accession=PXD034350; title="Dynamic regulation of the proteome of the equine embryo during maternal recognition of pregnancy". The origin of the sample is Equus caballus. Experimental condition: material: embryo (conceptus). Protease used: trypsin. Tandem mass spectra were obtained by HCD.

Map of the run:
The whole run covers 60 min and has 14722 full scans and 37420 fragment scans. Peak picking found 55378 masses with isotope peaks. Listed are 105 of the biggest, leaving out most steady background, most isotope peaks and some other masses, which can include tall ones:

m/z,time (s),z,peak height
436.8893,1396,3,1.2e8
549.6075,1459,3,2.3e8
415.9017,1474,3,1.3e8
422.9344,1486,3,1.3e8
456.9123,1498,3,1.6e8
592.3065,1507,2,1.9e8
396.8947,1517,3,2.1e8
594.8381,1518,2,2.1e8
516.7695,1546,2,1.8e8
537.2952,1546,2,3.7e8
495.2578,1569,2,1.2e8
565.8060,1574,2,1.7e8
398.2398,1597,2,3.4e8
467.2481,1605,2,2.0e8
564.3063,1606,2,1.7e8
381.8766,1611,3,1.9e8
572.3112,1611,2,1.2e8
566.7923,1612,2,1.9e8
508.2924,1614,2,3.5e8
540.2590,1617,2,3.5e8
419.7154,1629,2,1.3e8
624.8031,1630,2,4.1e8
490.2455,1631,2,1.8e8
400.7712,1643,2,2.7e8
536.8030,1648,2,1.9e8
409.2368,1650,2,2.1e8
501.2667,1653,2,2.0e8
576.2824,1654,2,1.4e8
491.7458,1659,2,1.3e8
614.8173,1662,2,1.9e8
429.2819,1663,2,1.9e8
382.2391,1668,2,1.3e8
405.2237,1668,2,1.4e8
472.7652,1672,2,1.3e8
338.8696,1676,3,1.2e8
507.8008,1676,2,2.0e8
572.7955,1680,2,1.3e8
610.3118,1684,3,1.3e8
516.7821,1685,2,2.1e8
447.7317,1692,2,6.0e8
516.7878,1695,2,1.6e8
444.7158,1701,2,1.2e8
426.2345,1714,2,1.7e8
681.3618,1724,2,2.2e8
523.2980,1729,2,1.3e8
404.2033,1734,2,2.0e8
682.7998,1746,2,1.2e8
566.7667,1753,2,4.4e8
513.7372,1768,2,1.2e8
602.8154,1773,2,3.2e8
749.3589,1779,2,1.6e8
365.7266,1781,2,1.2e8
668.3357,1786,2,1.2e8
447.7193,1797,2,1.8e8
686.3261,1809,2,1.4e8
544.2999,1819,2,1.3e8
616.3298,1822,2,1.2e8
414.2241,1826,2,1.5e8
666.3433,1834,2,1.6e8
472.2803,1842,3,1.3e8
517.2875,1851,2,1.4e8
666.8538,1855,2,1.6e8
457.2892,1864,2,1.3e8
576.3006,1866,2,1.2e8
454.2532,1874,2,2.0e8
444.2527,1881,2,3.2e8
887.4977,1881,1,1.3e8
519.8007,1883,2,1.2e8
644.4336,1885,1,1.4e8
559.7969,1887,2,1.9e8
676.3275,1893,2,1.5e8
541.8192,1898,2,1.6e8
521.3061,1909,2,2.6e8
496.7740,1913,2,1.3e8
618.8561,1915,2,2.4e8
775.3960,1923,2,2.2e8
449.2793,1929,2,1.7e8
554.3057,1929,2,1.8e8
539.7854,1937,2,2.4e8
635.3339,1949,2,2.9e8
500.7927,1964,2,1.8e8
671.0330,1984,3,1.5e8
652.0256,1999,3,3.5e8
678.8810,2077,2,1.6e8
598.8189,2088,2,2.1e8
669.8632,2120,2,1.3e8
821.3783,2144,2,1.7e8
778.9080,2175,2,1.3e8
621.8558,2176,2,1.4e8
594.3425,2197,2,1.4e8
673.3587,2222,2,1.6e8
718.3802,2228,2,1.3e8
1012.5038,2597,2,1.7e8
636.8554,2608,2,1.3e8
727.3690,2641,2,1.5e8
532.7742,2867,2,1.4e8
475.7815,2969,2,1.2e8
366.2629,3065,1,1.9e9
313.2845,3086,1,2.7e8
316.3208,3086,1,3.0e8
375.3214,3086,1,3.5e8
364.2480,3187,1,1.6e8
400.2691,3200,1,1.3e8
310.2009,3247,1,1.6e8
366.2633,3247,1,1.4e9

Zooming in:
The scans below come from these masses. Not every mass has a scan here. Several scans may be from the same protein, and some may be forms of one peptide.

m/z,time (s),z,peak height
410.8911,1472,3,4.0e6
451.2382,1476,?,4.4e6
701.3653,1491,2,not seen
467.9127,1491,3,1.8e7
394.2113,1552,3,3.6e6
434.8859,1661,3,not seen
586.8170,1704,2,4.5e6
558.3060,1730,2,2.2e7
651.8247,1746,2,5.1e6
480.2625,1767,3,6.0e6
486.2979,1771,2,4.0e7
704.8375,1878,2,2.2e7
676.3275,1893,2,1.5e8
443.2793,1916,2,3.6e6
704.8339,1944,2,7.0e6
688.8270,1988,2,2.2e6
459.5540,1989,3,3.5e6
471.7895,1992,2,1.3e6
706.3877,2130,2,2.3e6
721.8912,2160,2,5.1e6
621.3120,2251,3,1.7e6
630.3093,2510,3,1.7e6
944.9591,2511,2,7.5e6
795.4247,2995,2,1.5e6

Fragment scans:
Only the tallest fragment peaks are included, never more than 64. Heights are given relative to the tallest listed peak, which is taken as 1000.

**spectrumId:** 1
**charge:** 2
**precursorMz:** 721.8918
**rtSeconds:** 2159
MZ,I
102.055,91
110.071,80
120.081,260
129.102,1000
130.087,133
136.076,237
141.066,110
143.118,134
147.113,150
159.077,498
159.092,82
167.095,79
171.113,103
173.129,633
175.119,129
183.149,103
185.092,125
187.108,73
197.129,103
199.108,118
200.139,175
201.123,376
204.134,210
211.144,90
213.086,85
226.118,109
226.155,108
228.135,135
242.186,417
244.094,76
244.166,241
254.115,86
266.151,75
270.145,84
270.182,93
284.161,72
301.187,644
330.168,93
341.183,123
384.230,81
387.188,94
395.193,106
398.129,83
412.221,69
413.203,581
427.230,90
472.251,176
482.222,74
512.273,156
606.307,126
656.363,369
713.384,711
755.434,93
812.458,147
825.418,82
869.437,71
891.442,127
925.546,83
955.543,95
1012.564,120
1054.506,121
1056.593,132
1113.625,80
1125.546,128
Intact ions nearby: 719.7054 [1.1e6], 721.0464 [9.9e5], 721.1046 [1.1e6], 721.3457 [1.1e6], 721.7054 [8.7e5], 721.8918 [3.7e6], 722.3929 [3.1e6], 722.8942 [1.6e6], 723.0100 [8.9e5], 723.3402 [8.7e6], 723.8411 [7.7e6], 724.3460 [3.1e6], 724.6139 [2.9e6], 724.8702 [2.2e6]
Candidate peptides: {"SLETSLVPLSD(cam)PK": 0.55}
Assignments:
| m/z | ion |
|---|---|
| 102.055 | immonium E |
| 129.102 | y1-H2O |
| 130.087 | y1-NH3 |
| 147.113 | y1 |
| 173.129 | a2 |
| 201.123 | b2 |
| 226.155 | y2-H2O |
| 244.166 | y2 |
| 330.168 | b3 |
| 413.203 | b4-H2O |
| 713.384 | y6 |
| 812.458 | y7 |
| 925.546 | y8 |
| 1012.564 | y9 |
| 1113.625 | y10 |

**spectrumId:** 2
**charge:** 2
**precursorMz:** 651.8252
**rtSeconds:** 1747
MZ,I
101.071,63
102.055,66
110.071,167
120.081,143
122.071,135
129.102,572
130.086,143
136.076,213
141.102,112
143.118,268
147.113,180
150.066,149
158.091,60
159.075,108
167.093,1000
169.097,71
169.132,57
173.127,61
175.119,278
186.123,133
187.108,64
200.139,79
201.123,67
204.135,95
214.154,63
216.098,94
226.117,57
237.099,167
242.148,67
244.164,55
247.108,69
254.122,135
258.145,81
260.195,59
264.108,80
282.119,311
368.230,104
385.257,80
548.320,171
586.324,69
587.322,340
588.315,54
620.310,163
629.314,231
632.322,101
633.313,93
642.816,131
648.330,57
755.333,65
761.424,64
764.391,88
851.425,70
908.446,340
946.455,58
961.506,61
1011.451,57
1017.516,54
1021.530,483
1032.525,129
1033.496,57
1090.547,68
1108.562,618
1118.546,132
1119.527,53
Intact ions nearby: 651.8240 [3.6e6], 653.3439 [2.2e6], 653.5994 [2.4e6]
Candidate peptides: {"H(cam)SLGSSEYPLR": 0.50, "(cam)-HSLGSSEYPLR": 0.35}
Assignments, assuming the first:
| m/z | ion |
|---|---|
| 102.055 | immonium E |
| 110.071 | immonium H |
| 136.076 | immonium Y |
| 158.091 | y1-NH3 |
| 167.093 | a1 |
| 173.127 | int. SL-CO |
| 175.119 | y1 |
| 201.123 | int. SL |
| 254.122 | a2 |
| 258.145 | int. SLG |
| 264.108 | b2-H2O |
| 282.119 | b2 |
| 368.230 | y3-NH3 |
| 385.257 | y3 |
| 548.320 | y4 |
| 642.816 | prec-H2O++ |
| 755.333 | b7 |
| 764.391 | y6 |
| 851.425 | y7 |
| 908.446 | y8 |
| 1021.530 | y9 |
| 1090.547 | y10-H2O |
| 1108.562 | y10 |

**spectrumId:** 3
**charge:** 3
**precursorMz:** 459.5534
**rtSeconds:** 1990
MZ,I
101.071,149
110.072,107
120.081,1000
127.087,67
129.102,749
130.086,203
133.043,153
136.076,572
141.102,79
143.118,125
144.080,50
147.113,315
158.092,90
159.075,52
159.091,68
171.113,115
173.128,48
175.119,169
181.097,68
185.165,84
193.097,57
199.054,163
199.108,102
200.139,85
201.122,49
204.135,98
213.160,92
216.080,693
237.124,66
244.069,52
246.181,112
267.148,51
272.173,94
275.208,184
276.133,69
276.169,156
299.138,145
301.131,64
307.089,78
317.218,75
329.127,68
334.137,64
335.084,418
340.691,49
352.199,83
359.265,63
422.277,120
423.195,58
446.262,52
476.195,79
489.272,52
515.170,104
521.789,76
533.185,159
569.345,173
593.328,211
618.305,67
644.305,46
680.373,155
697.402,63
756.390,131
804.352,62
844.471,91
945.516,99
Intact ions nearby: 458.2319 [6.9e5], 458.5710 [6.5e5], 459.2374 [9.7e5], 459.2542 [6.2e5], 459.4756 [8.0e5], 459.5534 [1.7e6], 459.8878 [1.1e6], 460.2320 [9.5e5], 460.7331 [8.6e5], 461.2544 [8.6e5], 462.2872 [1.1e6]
Candidate peptides: {"(carb)-C(cam)MPTFQFFKK": 0.90}
Assignments:
| m/z | ion |
|---|---|
| 101.071 | immonium Q |
| 120.081 | immonium F |
| 129.102 | y1-H2O |
| 130.086 | y1-NH3 |
| 133.043 | immonium C(cam) |
| 147.113 | y1 |
| 275.208 | y2 |
| 307.089 | a2 |
| 335.084 | b2 |
| 340.691 | y5-NH3++ |
| 422.277 | y3 |
| 515.170 | b4-H2O |
| 521.789 | y8++ |
| 533.185 | b4 |
| 569.345 | y4 |
| 680.373 | y5-NH3 |
| 697.402 | y5 |
| 844.471 | y6 |
| 945.516 | y7 |

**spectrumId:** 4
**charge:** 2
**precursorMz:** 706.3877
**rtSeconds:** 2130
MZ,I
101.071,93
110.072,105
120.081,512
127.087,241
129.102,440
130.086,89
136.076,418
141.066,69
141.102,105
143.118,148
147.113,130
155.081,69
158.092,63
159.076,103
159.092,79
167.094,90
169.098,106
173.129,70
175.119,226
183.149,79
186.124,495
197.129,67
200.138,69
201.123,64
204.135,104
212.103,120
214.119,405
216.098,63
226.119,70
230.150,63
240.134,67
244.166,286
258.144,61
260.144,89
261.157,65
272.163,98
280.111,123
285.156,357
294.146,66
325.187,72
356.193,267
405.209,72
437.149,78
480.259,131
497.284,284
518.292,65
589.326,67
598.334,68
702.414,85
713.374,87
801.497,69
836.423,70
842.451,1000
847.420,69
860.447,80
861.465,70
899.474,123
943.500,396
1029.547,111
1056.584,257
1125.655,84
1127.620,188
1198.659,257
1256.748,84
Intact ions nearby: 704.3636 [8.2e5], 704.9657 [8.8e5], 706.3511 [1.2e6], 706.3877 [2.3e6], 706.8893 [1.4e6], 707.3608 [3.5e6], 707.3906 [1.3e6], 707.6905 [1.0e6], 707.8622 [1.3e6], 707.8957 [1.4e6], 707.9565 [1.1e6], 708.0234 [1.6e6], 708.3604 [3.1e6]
Candidate peptides: {"NVAALTPFTPPQR": 0.99}
Assignments:
| m/z | ion |
|---|---|
| 101.071 | immonium Q |
| 120.081 | immonium F |
| 158.092 | y1-NH3 |
| 175.119 | y1 |
| 186.124 | a2 |
| 214.119 | b2 |
| 226.119 | int. PQ |
| 285.156 | b3 |
| 356.193 | b4 |
| 480.259 | y4-NH3 |
| 497.284 | y4 |
| 598.334 | y5 |
| 842.451 | y7 |
| 943.500 | y8 |
| 1056.584 | y9 |
| 1127.620 | y10 |
| 1198.659 | y11 |

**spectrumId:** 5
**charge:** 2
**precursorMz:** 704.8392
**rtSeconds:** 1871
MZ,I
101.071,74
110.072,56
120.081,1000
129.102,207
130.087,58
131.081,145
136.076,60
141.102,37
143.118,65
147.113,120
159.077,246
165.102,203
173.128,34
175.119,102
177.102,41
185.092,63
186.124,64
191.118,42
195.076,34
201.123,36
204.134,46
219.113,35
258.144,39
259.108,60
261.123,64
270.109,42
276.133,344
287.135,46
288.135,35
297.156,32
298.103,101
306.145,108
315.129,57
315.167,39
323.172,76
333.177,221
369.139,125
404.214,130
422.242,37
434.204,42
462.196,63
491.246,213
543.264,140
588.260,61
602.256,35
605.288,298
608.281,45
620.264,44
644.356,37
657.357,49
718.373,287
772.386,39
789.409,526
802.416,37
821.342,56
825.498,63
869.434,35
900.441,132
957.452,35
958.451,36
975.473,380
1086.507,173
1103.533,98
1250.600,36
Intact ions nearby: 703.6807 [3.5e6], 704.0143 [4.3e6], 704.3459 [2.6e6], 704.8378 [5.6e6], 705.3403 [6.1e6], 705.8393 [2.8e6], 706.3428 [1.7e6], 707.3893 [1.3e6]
Candidate peptides: {"SAFQE(cam)ALNSAGEK": 0.90}
Assignments:
| m/z | ion |
|---|---|
| 101.071 | immonium Q |
| 120.081 | immonium F |
| 129.102 | y1-H2O |
| 130.087 | y1-NH3 |
| 131.081 | a2 |
| 147.113 | y1 |
| 159.077 | b2 |
| 191.118 | int. AF-CO |
| 219.113 | int. AF |
| 258.144 | y2-H2O |
| 276.133 | int. FQ |
| 287.135 | int. QE(cam)-CO |
| 288.135 | b3-H2O |
| 306.145 | b3 |
| 315.129 | int. QE(cam) |
| 315.167 | y3-H2O |
| 333.177 | y3 |
| 404.214 | y4 |
| 434.204 | b4 |
| 462.196 | int. FQE(cam) |
| 491.246 | y5 |
| 543.264 | y10-H2O++ |
| 588.260 | y6-NH3 |
| 602.256 | b5-H2O |
| 605.288 | y6 |
| 620.264 | b5 |
| 718.373 | y7 |
| 772.386 | y8-NH3 |
| 789.409 | y8 |
| 958.451 | y9-NH3 |
| 975.473 | y9 |
| 1086.507 | y10-NH3 |
| 1103.533 | y10 |
| 1250.600 | y11 |

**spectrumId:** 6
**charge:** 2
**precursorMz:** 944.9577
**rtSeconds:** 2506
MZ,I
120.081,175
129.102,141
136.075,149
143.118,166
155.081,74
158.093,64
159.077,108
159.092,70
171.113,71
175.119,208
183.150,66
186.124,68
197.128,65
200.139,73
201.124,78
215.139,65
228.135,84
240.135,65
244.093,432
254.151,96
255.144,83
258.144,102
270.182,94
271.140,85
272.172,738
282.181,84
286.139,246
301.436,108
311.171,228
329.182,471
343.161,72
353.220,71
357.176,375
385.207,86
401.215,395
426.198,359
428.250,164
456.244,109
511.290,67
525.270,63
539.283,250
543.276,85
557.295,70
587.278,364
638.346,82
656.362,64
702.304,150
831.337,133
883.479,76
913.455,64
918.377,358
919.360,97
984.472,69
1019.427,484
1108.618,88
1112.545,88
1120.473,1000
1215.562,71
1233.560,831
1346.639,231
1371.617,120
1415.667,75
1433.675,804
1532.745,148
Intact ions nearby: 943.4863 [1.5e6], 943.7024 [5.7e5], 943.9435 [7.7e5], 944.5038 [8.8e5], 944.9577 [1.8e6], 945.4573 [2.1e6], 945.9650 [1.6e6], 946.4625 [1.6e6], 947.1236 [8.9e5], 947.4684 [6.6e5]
Candidate peptides: {"ADGLVSLLTTSEDADEPR": 0.99}
Assignments:
| m/z | ion |
|---|---|
| 143.118 | int. GL-CO |
| 158.093 | y1-NH3 |
| 159.077 | a2 |
| 171.113 | int. GL |
| 175.119 | y1 |
| 197.128 | int. LT-H2O |
| 201.124 | int. SL |
| 215.139 | int. LT |
| 244.093 | b3 |
| 255.144 | y2-NH3 |
| 270.182 | int. GLV |
| 272.172 | y2 |
| 286.139 | int. DGL |
| 329.182 | a4 |
| 357.176 | b4 |
| 385.207 | int. DGLV |
| 401.215 | y3 |
| 428.250 | a5 |
| 456.244 | b5 |
| 525.270 | b6-H2O |
| 543.276 | b6 |
| 587.278 | y5 |
| 638.346 | b7-H2O |
| 656.362 | b7 |
| 702.304 | y6 |
| 918.377 | y8 |
| 1019.427 | y9 |
| 1120.473 | y10 |
| 1233.560 | y11 |
| 1346.639 | y12 |
| 1415.667 | y13-H2O |
| 1433.675 | y13 |
| 1532.745 | y14 |

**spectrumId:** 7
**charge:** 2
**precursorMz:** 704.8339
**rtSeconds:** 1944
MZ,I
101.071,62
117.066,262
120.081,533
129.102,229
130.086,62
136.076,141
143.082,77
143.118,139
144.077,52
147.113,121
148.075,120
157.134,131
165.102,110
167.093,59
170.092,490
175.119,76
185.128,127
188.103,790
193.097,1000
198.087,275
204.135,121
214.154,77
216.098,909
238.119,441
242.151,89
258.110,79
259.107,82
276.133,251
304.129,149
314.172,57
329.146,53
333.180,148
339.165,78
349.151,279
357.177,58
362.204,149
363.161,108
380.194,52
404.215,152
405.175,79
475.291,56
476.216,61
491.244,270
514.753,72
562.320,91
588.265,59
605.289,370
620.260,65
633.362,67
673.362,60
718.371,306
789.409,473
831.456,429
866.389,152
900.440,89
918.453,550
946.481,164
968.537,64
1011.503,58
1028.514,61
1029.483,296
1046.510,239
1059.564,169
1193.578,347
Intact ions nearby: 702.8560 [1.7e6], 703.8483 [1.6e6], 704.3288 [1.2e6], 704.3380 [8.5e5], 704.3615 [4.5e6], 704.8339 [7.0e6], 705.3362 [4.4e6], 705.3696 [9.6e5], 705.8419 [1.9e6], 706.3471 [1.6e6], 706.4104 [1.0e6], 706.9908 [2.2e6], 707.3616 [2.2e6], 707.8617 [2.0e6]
Candidate peptides: {"(cam)-SAFQEALNSAGEK": 0.35}
Assignments:
| m/z | ion |
|---|---|
| 101.071 | immonium Q |
| 117.066 | a1 |
| 120.081 | immonium F |
| 129.102 | y1-H2O |
| 130.086 | y1-NH3 |
| 147.113 | y1 |
| 157.134 | int. AL-CO |
| 185.128 | int. AL |
| 188.103 | a2 |
| 198.087 | b2-H2O |
| 216.098 | b2 |
| 258.110 | int. QE |
| 276.133 | int. FQ |
| 314.172 | int. EAL |
| 329.146 | int. QEA |
| 333.180 | y3 |
| 404.215 | y4 |
| 405.175 | int. FQE |
| 476.216 | int. AFQE |
| 491.244 | y5 |
| 514.753 | y10-H2O++ |
| 588.265 | y6-NH3 |
| 605.289 | y6 |
| 718.371 | y7 |
| 789.409 | y8 |
| 900.440 | y9-H2O |
| 918.453 | y9 |
| 1029.483 | y10-NH3 |
| 1046.510 | y10 |
| 1193.578 | y11 |

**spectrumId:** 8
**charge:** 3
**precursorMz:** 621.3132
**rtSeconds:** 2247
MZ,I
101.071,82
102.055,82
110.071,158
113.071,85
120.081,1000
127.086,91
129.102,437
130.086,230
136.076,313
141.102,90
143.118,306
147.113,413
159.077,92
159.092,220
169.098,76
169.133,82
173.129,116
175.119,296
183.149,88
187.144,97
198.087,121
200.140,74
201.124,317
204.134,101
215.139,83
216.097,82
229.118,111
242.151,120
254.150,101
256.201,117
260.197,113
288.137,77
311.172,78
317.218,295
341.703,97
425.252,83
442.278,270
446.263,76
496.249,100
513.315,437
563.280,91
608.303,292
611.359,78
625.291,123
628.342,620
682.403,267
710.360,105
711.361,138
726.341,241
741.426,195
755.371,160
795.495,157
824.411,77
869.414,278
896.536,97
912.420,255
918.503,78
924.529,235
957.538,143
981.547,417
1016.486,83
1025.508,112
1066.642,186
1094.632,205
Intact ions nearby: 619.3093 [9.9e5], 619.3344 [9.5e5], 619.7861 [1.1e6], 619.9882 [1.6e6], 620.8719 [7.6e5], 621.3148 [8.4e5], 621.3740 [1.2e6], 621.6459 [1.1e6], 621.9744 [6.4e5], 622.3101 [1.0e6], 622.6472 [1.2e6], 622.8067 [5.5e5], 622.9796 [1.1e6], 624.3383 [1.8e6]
Candidate peptides: unassigned

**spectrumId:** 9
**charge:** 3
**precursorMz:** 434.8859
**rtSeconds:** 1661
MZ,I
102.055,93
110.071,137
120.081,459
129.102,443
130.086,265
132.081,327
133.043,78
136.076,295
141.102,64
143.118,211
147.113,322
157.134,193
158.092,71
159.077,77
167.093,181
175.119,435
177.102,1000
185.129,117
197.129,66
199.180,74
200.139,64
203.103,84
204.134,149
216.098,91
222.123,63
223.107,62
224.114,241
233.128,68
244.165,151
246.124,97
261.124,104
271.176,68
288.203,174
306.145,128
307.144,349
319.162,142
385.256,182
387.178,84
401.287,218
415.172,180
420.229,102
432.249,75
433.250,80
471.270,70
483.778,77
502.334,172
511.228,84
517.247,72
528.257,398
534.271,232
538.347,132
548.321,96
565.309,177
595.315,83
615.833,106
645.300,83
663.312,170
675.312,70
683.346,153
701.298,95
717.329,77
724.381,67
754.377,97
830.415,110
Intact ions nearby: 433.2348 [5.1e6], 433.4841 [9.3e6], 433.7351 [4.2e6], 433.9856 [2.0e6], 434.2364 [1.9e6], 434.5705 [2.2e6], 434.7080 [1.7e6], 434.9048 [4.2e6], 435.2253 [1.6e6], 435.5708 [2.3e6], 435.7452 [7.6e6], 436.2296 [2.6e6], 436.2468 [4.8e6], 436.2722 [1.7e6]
Candidate peptides: {"(cam)-HSLGSSEYPLR": 0.30, "HSLGSSE(cam)YPLR": 0.05}
Assignments, assuming the first:
| m/z | ion |
|---|---|
| 102.055 | immonium E |
| 110.071 | immonium H |
| 136.076 | immonium Y |
| 158.092 | y1-NH3 |
| 167.093 | a1 |
| 175.119 | y1 |
| 261.124 | b5-H2O++ |
| 271.176 | y2-NH3 |
| 288.203 | y2 |
| 385.256 | y3 |
| 548.321 | y4 |

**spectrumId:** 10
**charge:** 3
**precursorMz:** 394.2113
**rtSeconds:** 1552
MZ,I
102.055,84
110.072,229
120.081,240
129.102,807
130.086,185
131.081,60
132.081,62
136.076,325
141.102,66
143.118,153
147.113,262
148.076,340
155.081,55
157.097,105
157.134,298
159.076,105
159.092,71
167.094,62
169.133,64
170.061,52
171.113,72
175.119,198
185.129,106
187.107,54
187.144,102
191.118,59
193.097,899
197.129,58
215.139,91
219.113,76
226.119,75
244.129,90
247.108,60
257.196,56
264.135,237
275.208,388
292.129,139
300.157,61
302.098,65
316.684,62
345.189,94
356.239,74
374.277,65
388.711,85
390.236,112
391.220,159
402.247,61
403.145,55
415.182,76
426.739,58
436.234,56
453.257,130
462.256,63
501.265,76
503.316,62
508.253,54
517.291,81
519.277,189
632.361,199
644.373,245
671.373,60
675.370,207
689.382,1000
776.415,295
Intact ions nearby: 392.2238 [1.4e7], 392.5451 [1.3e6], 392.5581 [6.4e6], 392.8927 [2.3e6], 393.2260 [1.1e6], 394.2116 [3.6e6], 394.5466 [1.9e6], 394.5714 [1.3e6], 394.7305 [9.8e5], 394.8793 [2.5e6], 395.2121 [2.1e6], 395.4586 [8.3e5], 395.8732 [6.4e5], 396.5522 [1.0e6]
Candidate peptides: {"FTRTC(cam)NILR": 0.60}
Assignments:
| m/z | ion |
|---|---|
| 120.081 | immonium F |
| 175.119 | y1 |
| 388.711 | y6++ |
| 517.291 | y8++ |
| 675.370 | y5 |
| 776.415 | y6 |

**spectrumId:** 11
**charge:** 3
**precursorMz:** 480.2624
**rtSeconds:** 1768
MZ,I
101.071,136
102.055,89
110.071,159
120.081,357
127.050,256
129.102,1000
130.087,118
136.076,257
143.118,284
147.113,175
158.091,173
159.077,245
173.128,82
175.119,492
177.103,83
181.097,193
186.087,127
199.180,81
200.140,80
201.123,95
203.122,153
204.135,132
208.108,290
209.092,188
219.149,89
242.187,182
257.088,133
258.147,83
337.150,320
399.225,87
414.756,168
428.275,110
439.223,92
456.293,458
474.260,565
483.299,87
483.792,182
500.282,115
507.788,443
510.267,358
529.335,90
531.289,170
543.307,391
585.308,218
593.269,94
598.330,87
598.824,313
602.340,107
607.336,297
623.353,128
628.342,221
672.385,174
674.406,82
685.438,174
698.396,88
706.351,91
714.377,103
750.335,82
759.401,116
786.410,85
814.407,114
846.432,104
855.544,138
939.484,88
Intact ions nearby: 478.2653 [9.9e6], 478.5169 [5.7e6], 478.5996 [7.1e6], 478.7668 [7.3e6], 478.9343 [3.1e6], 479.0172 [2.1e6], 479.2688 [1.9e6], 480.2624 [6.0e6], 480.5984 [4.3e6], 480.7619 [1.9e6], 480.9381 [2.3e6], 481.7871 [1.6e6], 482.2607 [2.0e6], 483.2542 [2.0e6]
Candidate peptides: {"QPQAGELLAEARR": 0.99}
Assignments:
| m/z | ion |
|---|---|
| 101.071 | a1 |
| 102.055 | immonium E |
| 158.091 | y1-NH3 |
| 175.119 | y1 |
| 208.108 | b2-H2O |
| 209.092 | b2-NH3 |
| 337.150 | b3-NH3 |
| 414.756 | y7++ |
| 474.260 | prec-H2O+++ |
| 507.788 | y9++ |
| 543.307 | y10++ |
| 585.308 | y5-NH3 |
| 593.269 | b6-H2O |
| 598.330 | y11-H2O++ |
| 598.824 | y11-NH3++ |
| 602.340 | y5 |
| 607.336 | y11++ |
| 698.396 | y6-NH3 |
| 706.351 | b7-H2O |

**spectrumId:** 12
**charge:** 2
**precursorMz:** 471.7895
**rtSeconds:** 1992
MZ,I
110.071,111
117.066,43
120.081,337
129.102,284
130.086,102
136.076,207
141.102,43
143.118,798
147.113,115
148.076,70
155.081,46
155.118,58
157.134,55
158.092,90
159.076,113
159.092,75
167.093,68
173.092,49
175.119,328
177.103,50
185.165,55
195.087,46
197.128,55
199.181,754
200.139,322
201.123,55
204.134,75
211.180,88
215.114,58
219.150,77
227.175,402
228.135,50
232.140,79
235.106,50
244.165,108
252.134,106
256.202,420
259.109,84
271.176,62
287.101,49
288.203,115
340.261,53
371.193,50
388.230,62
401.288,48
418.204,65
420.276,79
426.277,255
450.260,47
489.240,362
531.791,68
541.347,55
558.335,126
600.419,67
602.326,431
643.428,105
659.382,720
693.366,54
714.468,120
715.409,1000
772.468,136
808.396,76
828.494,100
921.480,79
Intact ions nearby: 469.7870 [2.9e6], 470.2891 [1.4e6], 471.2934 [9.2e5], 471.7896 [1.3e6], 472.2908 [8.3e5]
Candidate peptides: {"(cam)-LITGLGVGR": 0.90}
Assignments:
| m/z | ion |
|---|---|
| 143.118 | a1 |
| 158.092 | y1-NH3 |
| 175.119 | y1 |
| 215.114 | y2-NH3 |
| 228.135 | int. GLG |
| 232.140 | y2 |
| 256.202 | a2 |
| 388.230 | y4 |
| 558.335 | y6 |
| 659.382 | y7 |
| 772.468 | y8 |

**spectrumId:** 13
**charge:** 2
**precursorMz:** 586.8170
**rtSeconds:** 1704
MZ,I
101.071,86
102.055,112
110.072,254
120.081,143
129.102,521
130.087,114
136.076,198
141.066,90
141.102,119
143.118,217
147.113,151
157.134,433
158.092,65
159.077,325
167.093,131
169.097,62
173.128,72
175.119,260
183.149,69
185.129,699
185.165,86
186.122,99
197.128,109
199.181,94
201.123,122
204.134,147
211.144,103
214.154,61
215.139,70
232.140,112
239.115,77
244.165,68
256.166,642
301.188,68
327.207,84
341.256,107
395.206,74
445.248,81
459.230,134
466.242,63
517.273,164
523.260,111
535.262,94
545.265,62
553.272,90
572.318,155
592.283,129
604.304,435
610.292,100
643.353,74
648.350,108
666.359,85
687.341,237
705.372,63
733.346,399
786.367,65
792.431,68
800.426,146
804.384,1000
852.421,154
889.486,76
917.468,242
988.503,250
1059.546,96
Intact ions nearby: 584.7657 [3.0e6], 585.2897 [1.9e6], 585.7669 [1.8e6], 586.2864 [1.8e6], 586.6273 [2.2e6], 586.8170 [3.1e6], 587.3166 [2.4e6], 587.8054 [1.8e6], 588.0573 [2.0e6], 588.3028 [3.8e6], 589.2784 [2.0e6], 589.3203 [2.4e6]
Candidate peptides: {"LAAIAESGVE(cam)R": 0.70}
Assignments:
| m/z | ion |
|---|---|
| 102.055 | immonium E |
| 157.134 | a2 |
| 158.092 | y1-NH3 |
| 175.119 | y1 |
| 185.129 | b2 |
| 256.166 | b3 |
| 517.273 | y4 |
| 604.304 | y5 |
| 733.346 | y6 |
| 786.367 | y7-H2O |
| 804.384 | y7 |
| 917.468 | y8 |
| 988.503 | y9 |
| 1059.546 | y10 |

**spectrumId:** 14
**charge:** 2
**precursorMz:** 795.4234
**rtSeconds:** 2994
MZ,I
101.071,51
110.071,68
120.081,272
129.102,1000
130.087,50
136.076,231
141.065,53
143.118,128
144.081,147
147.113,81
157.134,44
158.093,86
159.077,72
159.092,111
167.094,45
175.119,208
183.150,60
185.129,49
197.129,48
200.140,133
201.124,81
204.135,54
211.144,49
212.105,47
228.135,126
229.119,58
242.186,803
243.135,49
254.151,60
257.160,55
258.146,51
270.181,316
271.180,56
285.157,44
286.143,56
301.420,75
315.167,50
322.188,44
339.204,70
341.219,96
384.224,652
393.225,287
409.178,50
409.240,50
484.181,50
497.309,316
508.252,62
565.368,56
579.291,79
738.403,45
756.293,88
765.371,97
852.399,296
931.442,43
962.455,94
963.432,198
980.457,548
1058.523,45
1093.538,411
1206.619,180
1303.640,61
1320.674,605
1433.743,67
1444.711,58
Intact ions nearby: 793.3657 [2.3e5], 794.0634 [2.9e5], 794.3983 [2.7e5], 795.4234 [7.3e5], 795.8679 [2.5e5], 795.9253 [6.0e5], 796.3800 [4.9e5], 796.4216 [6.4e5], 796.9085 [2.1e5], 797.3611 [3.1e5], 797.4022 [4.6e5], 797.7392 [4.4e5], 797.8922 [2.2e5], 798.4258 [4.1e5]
Candidate peptides: {"(cam)-VLNLIQSWADAFR": 0.80}
Assignments:
| m/z | ion |
|---|---|
| 101.071 | immonium Q |
| 120.081 | immonium F |
| 129.102 | a1 |
| 158.093 | y1-NH3 |
| 159.092 | immonium W |
| 175.119 | y1 |
| 200.140 | int. LN-CO |
| 228.135 | int. LN |
| 242.186 | a2 |
| 270.181 | b2 |
| 322.188 | y2 |
| 341.219 | int. LNL |
| 384.224 | b3 |
| 393.225 | y3 |
| 497.309 | b4 |
| 508.252 | y4 |
| 579.291 | y5 |
| 765.371 | y6 |
| 852.399 | y7 |
| 962.455 | y8-H2O |
| 963.432 | y8-NH3 |
| 980.457 | y8 |
| 1093.538 | y9 |
| 1206.619 | y10 |
| 1303.640 | y11-NH3 |
| 1320.674 | y11 |
| 1433.743 | y12 |

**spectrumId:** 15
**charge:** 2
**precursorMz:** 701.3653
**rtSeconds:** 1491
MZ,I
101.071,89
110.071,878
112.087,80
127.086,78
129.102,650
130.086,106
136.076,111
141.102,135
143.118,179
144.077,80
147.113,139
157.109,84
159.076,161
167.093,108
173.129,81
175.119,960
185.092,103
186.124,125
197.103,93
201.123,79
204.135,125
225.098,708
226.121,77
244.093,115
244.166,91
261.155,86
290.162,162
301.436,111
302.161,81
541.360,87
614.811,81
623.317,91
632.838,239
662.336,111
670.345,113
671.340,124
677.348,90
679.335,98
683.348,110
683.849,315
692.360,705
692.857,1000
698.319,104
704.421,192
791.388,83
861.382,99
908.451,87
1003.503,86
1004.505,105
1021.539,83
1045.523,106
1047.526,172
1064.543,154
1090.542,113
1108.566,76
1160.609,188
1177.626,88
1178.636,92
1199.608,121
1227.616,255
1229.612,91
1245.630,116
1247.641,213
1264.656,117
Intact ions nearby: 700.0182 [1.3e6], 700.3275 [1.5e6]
Candidate peptides: {"HSLGSSEYPLRR": 0.99}
Assignments:
| m/z | ion |
|---|---|
| 110.071 | immonium H |
| 112.087 | immonium R-NH3 |
| 136.076 | immonium Y |
| 157.109 | y1-H2O |
| 173.129 | int. SL-CO |
| 175.119 | y1 |
| 197.103 | a2 |
| 201.123 | int. SL |
| 225.098 | b2 |
| 541.360 | y4 |
| 632.838 | y11++ |
| 692.360 | prec-H2O++ |
| 692.857 | prec-NH3++ |
| 698.319 | b7 |
| 704.421 | y5 |
| 861.382 | b8 |
| 1047.526 | y9-NH3 |
| 1064.543 | y9 |
| 1160.609 | y10-NH3 |
| 1177.626 | y10 |
| 1178.636 | y10 13C |
| 1227.616 | b11 |
| 1247.641 | y11-NH3 |
| 1264.656 | y11 |

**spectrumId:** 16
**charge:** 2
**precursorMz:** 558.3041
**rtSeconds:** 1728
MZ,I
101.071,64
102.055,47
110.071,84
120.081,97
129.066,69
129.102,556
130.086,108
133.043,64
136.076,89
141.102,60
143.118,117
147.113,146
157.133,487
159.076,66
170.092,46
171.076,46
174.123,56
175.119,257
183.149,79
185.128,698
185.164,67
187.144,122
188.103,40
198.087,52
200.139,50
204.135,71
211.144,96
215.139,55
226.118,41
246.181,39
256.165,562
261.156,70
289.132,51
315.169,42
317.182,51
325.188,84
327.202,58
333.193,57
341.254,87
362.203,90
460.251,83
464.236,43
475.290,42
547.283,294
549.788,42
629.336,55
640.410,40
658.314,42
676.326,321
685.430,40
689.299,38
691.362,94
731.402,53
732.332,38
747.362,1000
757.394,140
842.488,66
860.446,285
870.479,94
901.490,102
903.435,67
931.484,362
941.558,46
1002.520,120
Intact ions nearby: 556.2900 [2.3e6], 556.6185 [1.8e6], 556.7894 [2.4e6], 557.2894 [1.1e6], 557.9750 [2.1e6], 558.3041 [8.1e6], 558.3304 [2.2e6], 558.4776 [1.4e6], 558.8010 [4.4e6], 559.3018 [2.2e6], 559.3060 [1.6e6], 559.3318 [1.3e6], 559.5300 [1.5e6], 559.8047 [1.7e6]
Candidate peptides: {"LAAIAESGVER": 0.99}
Assignments:
| m/z | ion |
|---|---|
| 102.055 | immonium E |
| 157.133 | a2 |
| 175.119 | y1 |
| 185.128 | b2 |
| 256.165 | b3 |
| 327.202 | int. AAIA |
| 460.251 | y4 |
| 547.283 | y5 |
| 549.788 | prec-NH3++ |
| 658.314 | y6-H2O |
| 676.326 | y6 |
| 747.362 | y7 |
| 860.446 | y8 |
| 931.484 | y9 |
| 1002.520 | y10 |

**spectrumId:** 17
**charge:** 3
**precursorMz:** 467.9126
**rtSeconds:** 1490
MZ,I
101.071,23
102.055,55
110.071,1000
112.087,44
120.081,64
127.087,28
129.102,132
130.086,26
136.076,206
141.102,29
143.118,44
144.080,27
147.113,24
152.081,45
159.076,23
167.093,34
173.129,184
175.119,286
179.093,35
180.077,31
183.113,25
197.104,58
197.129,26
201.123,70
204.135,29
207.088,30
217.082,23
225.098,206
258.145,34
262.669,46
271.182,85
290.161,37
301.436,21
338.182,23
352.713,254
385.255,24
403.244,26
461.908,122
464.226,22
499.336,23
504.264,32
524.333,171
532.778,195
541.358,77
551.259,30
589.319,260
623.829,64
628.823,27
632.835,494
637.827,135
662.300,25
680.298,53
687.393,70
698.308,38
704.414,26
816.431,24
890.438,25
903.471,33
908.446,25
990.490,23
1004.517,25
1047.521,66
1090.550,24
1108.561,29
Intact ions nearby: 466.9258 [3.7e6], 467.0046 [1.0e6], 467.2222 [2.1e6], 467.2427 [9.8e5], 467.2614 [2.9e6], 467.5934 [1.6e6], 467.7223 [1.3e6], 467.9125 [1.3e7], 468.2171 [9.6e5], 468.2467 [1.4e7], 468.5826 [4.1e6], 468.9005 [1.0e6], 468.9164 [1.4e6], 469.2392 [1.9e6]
Same neutral mass as scan 15, at another charge and at about the same time. Recurring here: scan 15's b2, b7, y1, y4, y5 and y11++.
Candidate peptides: {"HSLGSSEYPLRR": 0.99}
Assignments:
| m/z | ion |
|---|---|
| 102.055 | immonium E |
| 110.071 | immonium H |
| 112.087 | immonium R-NH3 |
| 136.076 | immonium Y |
| 173.129 | int. SL-CO |
| 175.119 | y1 |
| 183.113 | int. SL-H2O |
| 197.104 | a2 |
| 201.123 | int. SL |
| 207.088 | b2-H2O |
| 217.082 | int. SE |
| 225.098 | b2 |
| 258.145 | int. SLG |
| 262.669 | y4-NH3++ |
| 271.182 | y4++ |
| 338.182 | b3 |
| 352.713 | y5++ |
| 461.908 | prec-H2O+++ |
| 464.226 | b5-H2O |
| 504.264 | y8++ |
| 524.333 | y4-NH3 |
| 532.778 | y9++ |
| 541.358 | y4 |
| 551.259 | b6-H2O |
| 589.319 | y10++ |
| 623.829 | y11-H2O++ |
| 632.835 | y11++ |
| 680.298 | b7-H2O |
| 687.393 | y5-NH3 |
| 698.308 | b7 |
| 704.414 | y5 |
| 816.431 | y6-NH3 |
| 903.471 | y7-NH3 |
| 990.490 | y8-NH3 |
| 1047.521 | y9-NH3 |

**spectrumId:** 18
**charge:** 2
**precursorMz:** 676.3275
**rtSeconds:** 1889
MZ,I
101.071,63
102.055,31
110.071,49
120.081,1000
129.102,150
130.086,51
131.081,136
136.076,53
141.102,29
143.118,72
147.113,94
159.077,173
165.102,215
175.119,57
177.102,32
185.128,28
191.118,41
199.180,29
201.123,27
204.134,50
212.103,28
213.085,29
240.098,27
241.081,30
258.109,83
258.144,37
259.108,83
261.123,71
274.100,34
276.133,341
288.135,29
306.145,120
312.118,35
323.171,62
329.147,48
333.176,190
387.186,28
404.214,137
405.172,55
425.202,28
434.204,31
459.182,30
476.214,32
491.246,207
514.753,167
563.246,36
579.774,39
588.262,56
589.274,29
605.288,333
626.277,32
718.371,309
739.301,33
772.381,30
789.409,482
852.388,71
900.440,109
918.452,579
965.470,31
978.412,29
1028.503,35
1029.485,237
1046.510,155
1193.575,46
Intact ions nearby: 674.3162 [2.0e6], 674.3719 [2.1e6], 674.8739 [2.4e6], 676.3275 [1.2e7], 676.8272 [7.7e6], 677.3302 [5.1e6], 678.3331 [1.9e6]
Relative to scan 5, this peptide measures about 57.02 Da lighter. Recurring here: scan 5's b4, y1, y3, y4, y5, y6, y7 and y8. Shifted by that mass: scan 5's b5 to 563.246, y9 to 918.452, y10 to 1046.510, y11 to 1193.575.
Candidate peptides: {"SAFQEALNSAGEK": 0.99}
Assignments:
| m/z | ion |
|---|---|
| 101.071 | immonium Q |
| 102.055 | immonium E |
| 120.081 | immonium F |
| 129.102 | y1-H2O |
| 130.086 | y1-NH3 |
| 131.081 | a2 |
| 147.113 | y1 |
| 159.077 | b2 |
| 185.128 | int. AL |
| 240.098 | int. QE-H2O |
| 258.109 | int. QE |
| 258.144 | y2-H2O |
| 276.133 | int. FQ |
| 288.135 | b3-H2O |
| 306.145 | b3 |
| 329.147 | int. QEA |
| 333.176 | y3 |
| 387.186 | y4-NH3 |
| 404.214 | y4 |
| 434.204 | b4 |
| 476.214 | int. AFQE |
| 491.246 | y5 |
| 514.753 | y10-H2O++ |
| 563.246 | b5 |
| 588.262 | y6-NH3 |
| 605.288 | y6 |
| 718.371 | y7 |
| 772.381 | y8-NH3 |
| 789.409 | y8 |
| 900.440 | y9-H2O |
| 918.452 | y9 |
| 1028.503 | y10-H2O |
| 1029.485 | y10-NH3 |
| 1046.510 | y10 |
| 1193.575 | y11 |

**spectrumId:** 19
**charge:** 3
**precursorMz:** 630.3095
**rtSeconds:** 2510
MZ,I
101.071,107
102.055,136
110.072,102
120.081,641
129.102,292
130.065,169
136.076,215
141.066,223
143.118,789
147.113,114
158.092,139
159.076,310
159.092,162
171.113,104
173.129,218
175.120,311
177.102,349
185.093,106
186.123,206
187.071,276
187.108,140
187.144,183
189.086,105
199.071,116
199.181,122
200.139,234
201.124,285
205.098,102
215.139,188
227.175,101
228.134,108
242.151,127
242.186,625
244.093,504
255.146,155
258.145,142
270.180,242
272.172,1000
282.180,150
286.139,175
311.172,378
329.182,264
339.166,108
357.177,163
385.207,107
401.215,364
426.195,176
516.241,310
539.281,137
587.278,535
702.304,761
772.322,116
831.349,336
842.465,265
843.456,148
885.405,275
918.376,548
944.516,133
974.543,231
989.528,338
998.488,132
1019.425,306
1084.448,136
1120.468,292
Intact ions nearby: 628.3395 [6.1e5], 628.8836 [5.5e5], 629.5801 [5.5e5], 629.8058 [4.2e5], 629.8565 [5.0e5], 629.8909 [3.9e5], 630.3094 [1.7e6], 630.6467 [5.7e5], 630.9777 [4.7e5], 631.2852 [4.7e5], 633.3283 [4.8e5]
The same neutral mass as scan 6, in a different charge state and at about the same time. The peaks in common include that scan's y1, y2, y3, y5, y6, y8, y9 and y10.
Candidate peptides: {"ADGLVSLLTTSEDADEPR": 0.99}
Assignments:
| m/z | ion |
|---|---|
| 102.055 | immonium E |
| 158.092 | y1-NH3 |
| 159.076 | a2 |
| 175.120 | y1 |
| 187.071 | b2 |
| 244.093 | b3 |
| 255.146 | y2-NH3 |
| 270.180 | int. GLV |
| 272.172 | y2 |
| 286.139 | int. DGL |
| 329.182 | a4 |
| 339.166 | b4-H2O |
| 357.177 | b4 |
| 385.207 | int. DGLV |
| 401.215 | y3 |
| 516.241 | y4 |
| 587.278 | y5 |
| 702.304 | y6 |
| 831.349 | y7 |
| 918.376 | y8 |
| 1019.425 | y9 |
| 1120.468 | y10 |

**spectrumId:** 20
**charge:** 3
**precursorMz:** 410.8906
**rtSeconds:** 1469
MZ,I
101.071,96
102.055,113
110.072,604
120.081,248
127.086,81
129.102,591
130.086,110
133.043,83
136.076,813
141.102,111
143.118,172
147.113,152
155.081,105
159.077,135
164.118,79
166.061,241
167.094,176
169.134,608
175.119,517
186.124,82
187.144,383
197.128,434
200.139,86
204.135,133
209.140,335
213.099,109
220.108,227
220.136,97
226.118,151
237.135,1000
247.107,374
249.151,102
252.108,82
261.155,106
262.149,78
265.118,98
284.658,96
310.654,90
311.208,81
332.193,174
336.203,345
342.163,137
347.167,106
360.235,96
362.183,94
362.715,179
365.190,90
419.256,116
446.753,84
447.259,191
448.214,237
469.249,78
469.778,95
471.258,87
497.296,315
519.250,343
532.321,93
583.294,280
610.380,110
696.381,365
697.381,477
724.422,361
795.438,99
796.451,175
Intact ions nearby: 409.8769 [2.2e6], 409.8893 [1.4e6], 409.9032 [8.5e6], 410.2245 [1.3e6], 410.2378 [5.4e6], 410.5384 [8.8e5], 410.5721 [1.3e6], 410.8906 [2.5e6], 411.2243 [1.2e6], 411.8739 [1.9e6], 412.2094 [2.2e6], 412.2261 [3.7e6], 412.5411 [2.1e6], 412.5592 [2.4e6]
Candidate peptides: {"EYTINIHK(cam)R": 0.70, "EYTINIH(cam)KR": 0.20}
Assignments, assuming the first:
| m/z | ion |
|---|---|
| 102.055 | a1 |
| 110.072 | immonium H |
| 136.076 | immonium Y |
| 175.119 | y1 |
| 249.151 | y3++ |
| 265.118 | a2 |
| 360.235 | y2 |
| 362.715 | y5++ |
| 419.256 | y6++ |
| 469.778 | y7++ |
| 497.296 | y3 |
| 610.380 | y4 |
| 724.422 | y5 |

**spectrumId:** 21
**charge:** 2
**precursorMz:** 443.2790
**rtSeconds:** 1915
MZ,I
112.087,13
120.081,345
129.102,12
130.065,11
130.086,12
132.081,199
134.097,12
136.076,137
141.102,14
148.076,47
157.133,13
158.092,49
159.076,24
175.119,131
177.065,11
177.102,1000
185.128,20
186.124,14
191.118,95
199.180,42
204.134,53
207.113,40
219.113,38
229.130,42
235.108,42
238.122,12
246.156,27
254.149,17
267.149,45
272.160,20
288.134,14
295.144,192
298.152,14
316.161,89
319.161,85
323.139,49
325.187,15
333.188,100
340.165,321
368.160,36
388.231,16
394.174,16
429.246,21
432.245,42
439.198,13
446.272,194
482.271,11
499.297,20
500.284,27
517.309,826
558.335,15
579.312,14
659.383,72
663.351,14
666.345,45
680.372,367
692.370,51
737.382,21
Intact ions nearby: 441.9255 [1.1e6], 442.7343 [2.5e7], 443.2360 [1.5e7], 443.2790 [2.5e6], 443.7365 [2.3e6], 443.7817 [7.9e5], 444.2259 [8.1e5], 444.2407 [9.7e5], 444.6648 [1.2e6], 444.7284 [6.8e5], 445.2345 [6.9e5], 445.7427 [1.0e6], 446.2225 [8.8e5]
Against scan 12, the neutral mass is about 57.02 Da lighter. Recurring here: scan 12's y1, y4, y6 and y7.
Candidate peptides: {"LITGLGVGR": 0.90}
Assignments:
| m/z | ion |
|---|---|
| 112.087 | immonium R-NH3 |
| 158.092 | y1-NH3 |
| 175.119 | y1 |
| 199.180 | a2 |
| 388.231 | y4 |
| 558.335 | y6 |
| 659.383 | y7 |

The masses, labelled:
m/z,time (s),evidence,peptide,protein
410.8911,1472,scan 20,EYTINIHK(cam)R (site uncertain),RPL31
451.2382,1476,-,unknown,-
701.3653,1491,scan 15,HSLGSSEYPLRR,GALK1
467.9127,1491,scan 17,HSLGSSEYPLRR,GALK1
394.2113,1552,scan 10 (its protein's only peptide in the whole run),FTRTC(cam)NILR (uncertain),"HPS5, if the peptide is right (rests on one peptide)"
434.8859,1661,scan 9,(cam)-HSLGSSEYPLR (only a guess),"GALK1, if the peptide is right"
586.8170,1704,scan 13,LAAIAESGVE(cam)R (uncertain),"PSMB6, if the peptide is right"
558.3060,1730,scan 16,LAAIAESGVER,PSMB6
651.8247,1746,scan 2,H(cam)SLGSSEYPLR (site uncertain),GALK1
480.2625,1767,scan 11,QPQAGELLAEARR,GALK1
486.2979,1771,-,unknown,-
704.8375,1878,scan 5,SAFQE(cam)ALNSAGEK,TXN
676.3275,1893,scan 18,SAFQEALNSAGEK,TXN
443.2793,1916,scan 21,LITGLGVGR,MYBBP1A
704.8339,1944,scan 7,(cam)-SAFQEALNSAGEK (only a guess),"TXN, if the peptide is right"
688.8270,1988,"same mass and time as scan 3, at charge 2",(carb)-C(cam)MPTFQFFKK,TXN
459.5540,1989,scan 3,(carb)-C(cam)MPTFQFFKK,TXN
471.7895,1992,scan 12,(cam)-LITGLGVGR,MYBBP1A
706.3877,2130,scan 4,NVAALTPFTPPQR,MYBBP1A
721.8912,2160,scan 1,SLETSLVPLSD(cam)PK (uncertain),"GALK1, if the peptide is right"
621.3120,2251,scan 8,unknown,-
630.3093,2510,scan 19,ADGLVSLLTTSEDADEPR,GALK1
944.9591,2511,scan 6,ADGLVSLLTTSEDADEPR,GALK1
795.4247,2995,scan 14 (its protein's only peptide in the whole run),(cam)-VLNLIQSWADAFR (uncertain),"TOM1, if the peptide is right (rests on one peptide)"

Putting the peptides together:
- Scans 2, 6, 11, 15, 17 and 19: 4 peptides of Galactokinase 1 (GALK1, F7DHW2). These scans cover residues 6-18, 69-86 and 229-240 of its 455 residues. Scans 1 and 9 may belong here too.
- Scans 3, 5 and 18: 2 peptides of Thioredoxin (TXN, O97508). These scans cover residues 9-21 and 73-82 of its 105 residues. Scan 7 may belong here too.
- Scans 4, 12 and 21: 2 peptides of MYB binding protein 1a (MYBBP1A, A0A9L0STM6). These scans cover residues 323-331 and 804-816 of its 1668 residues.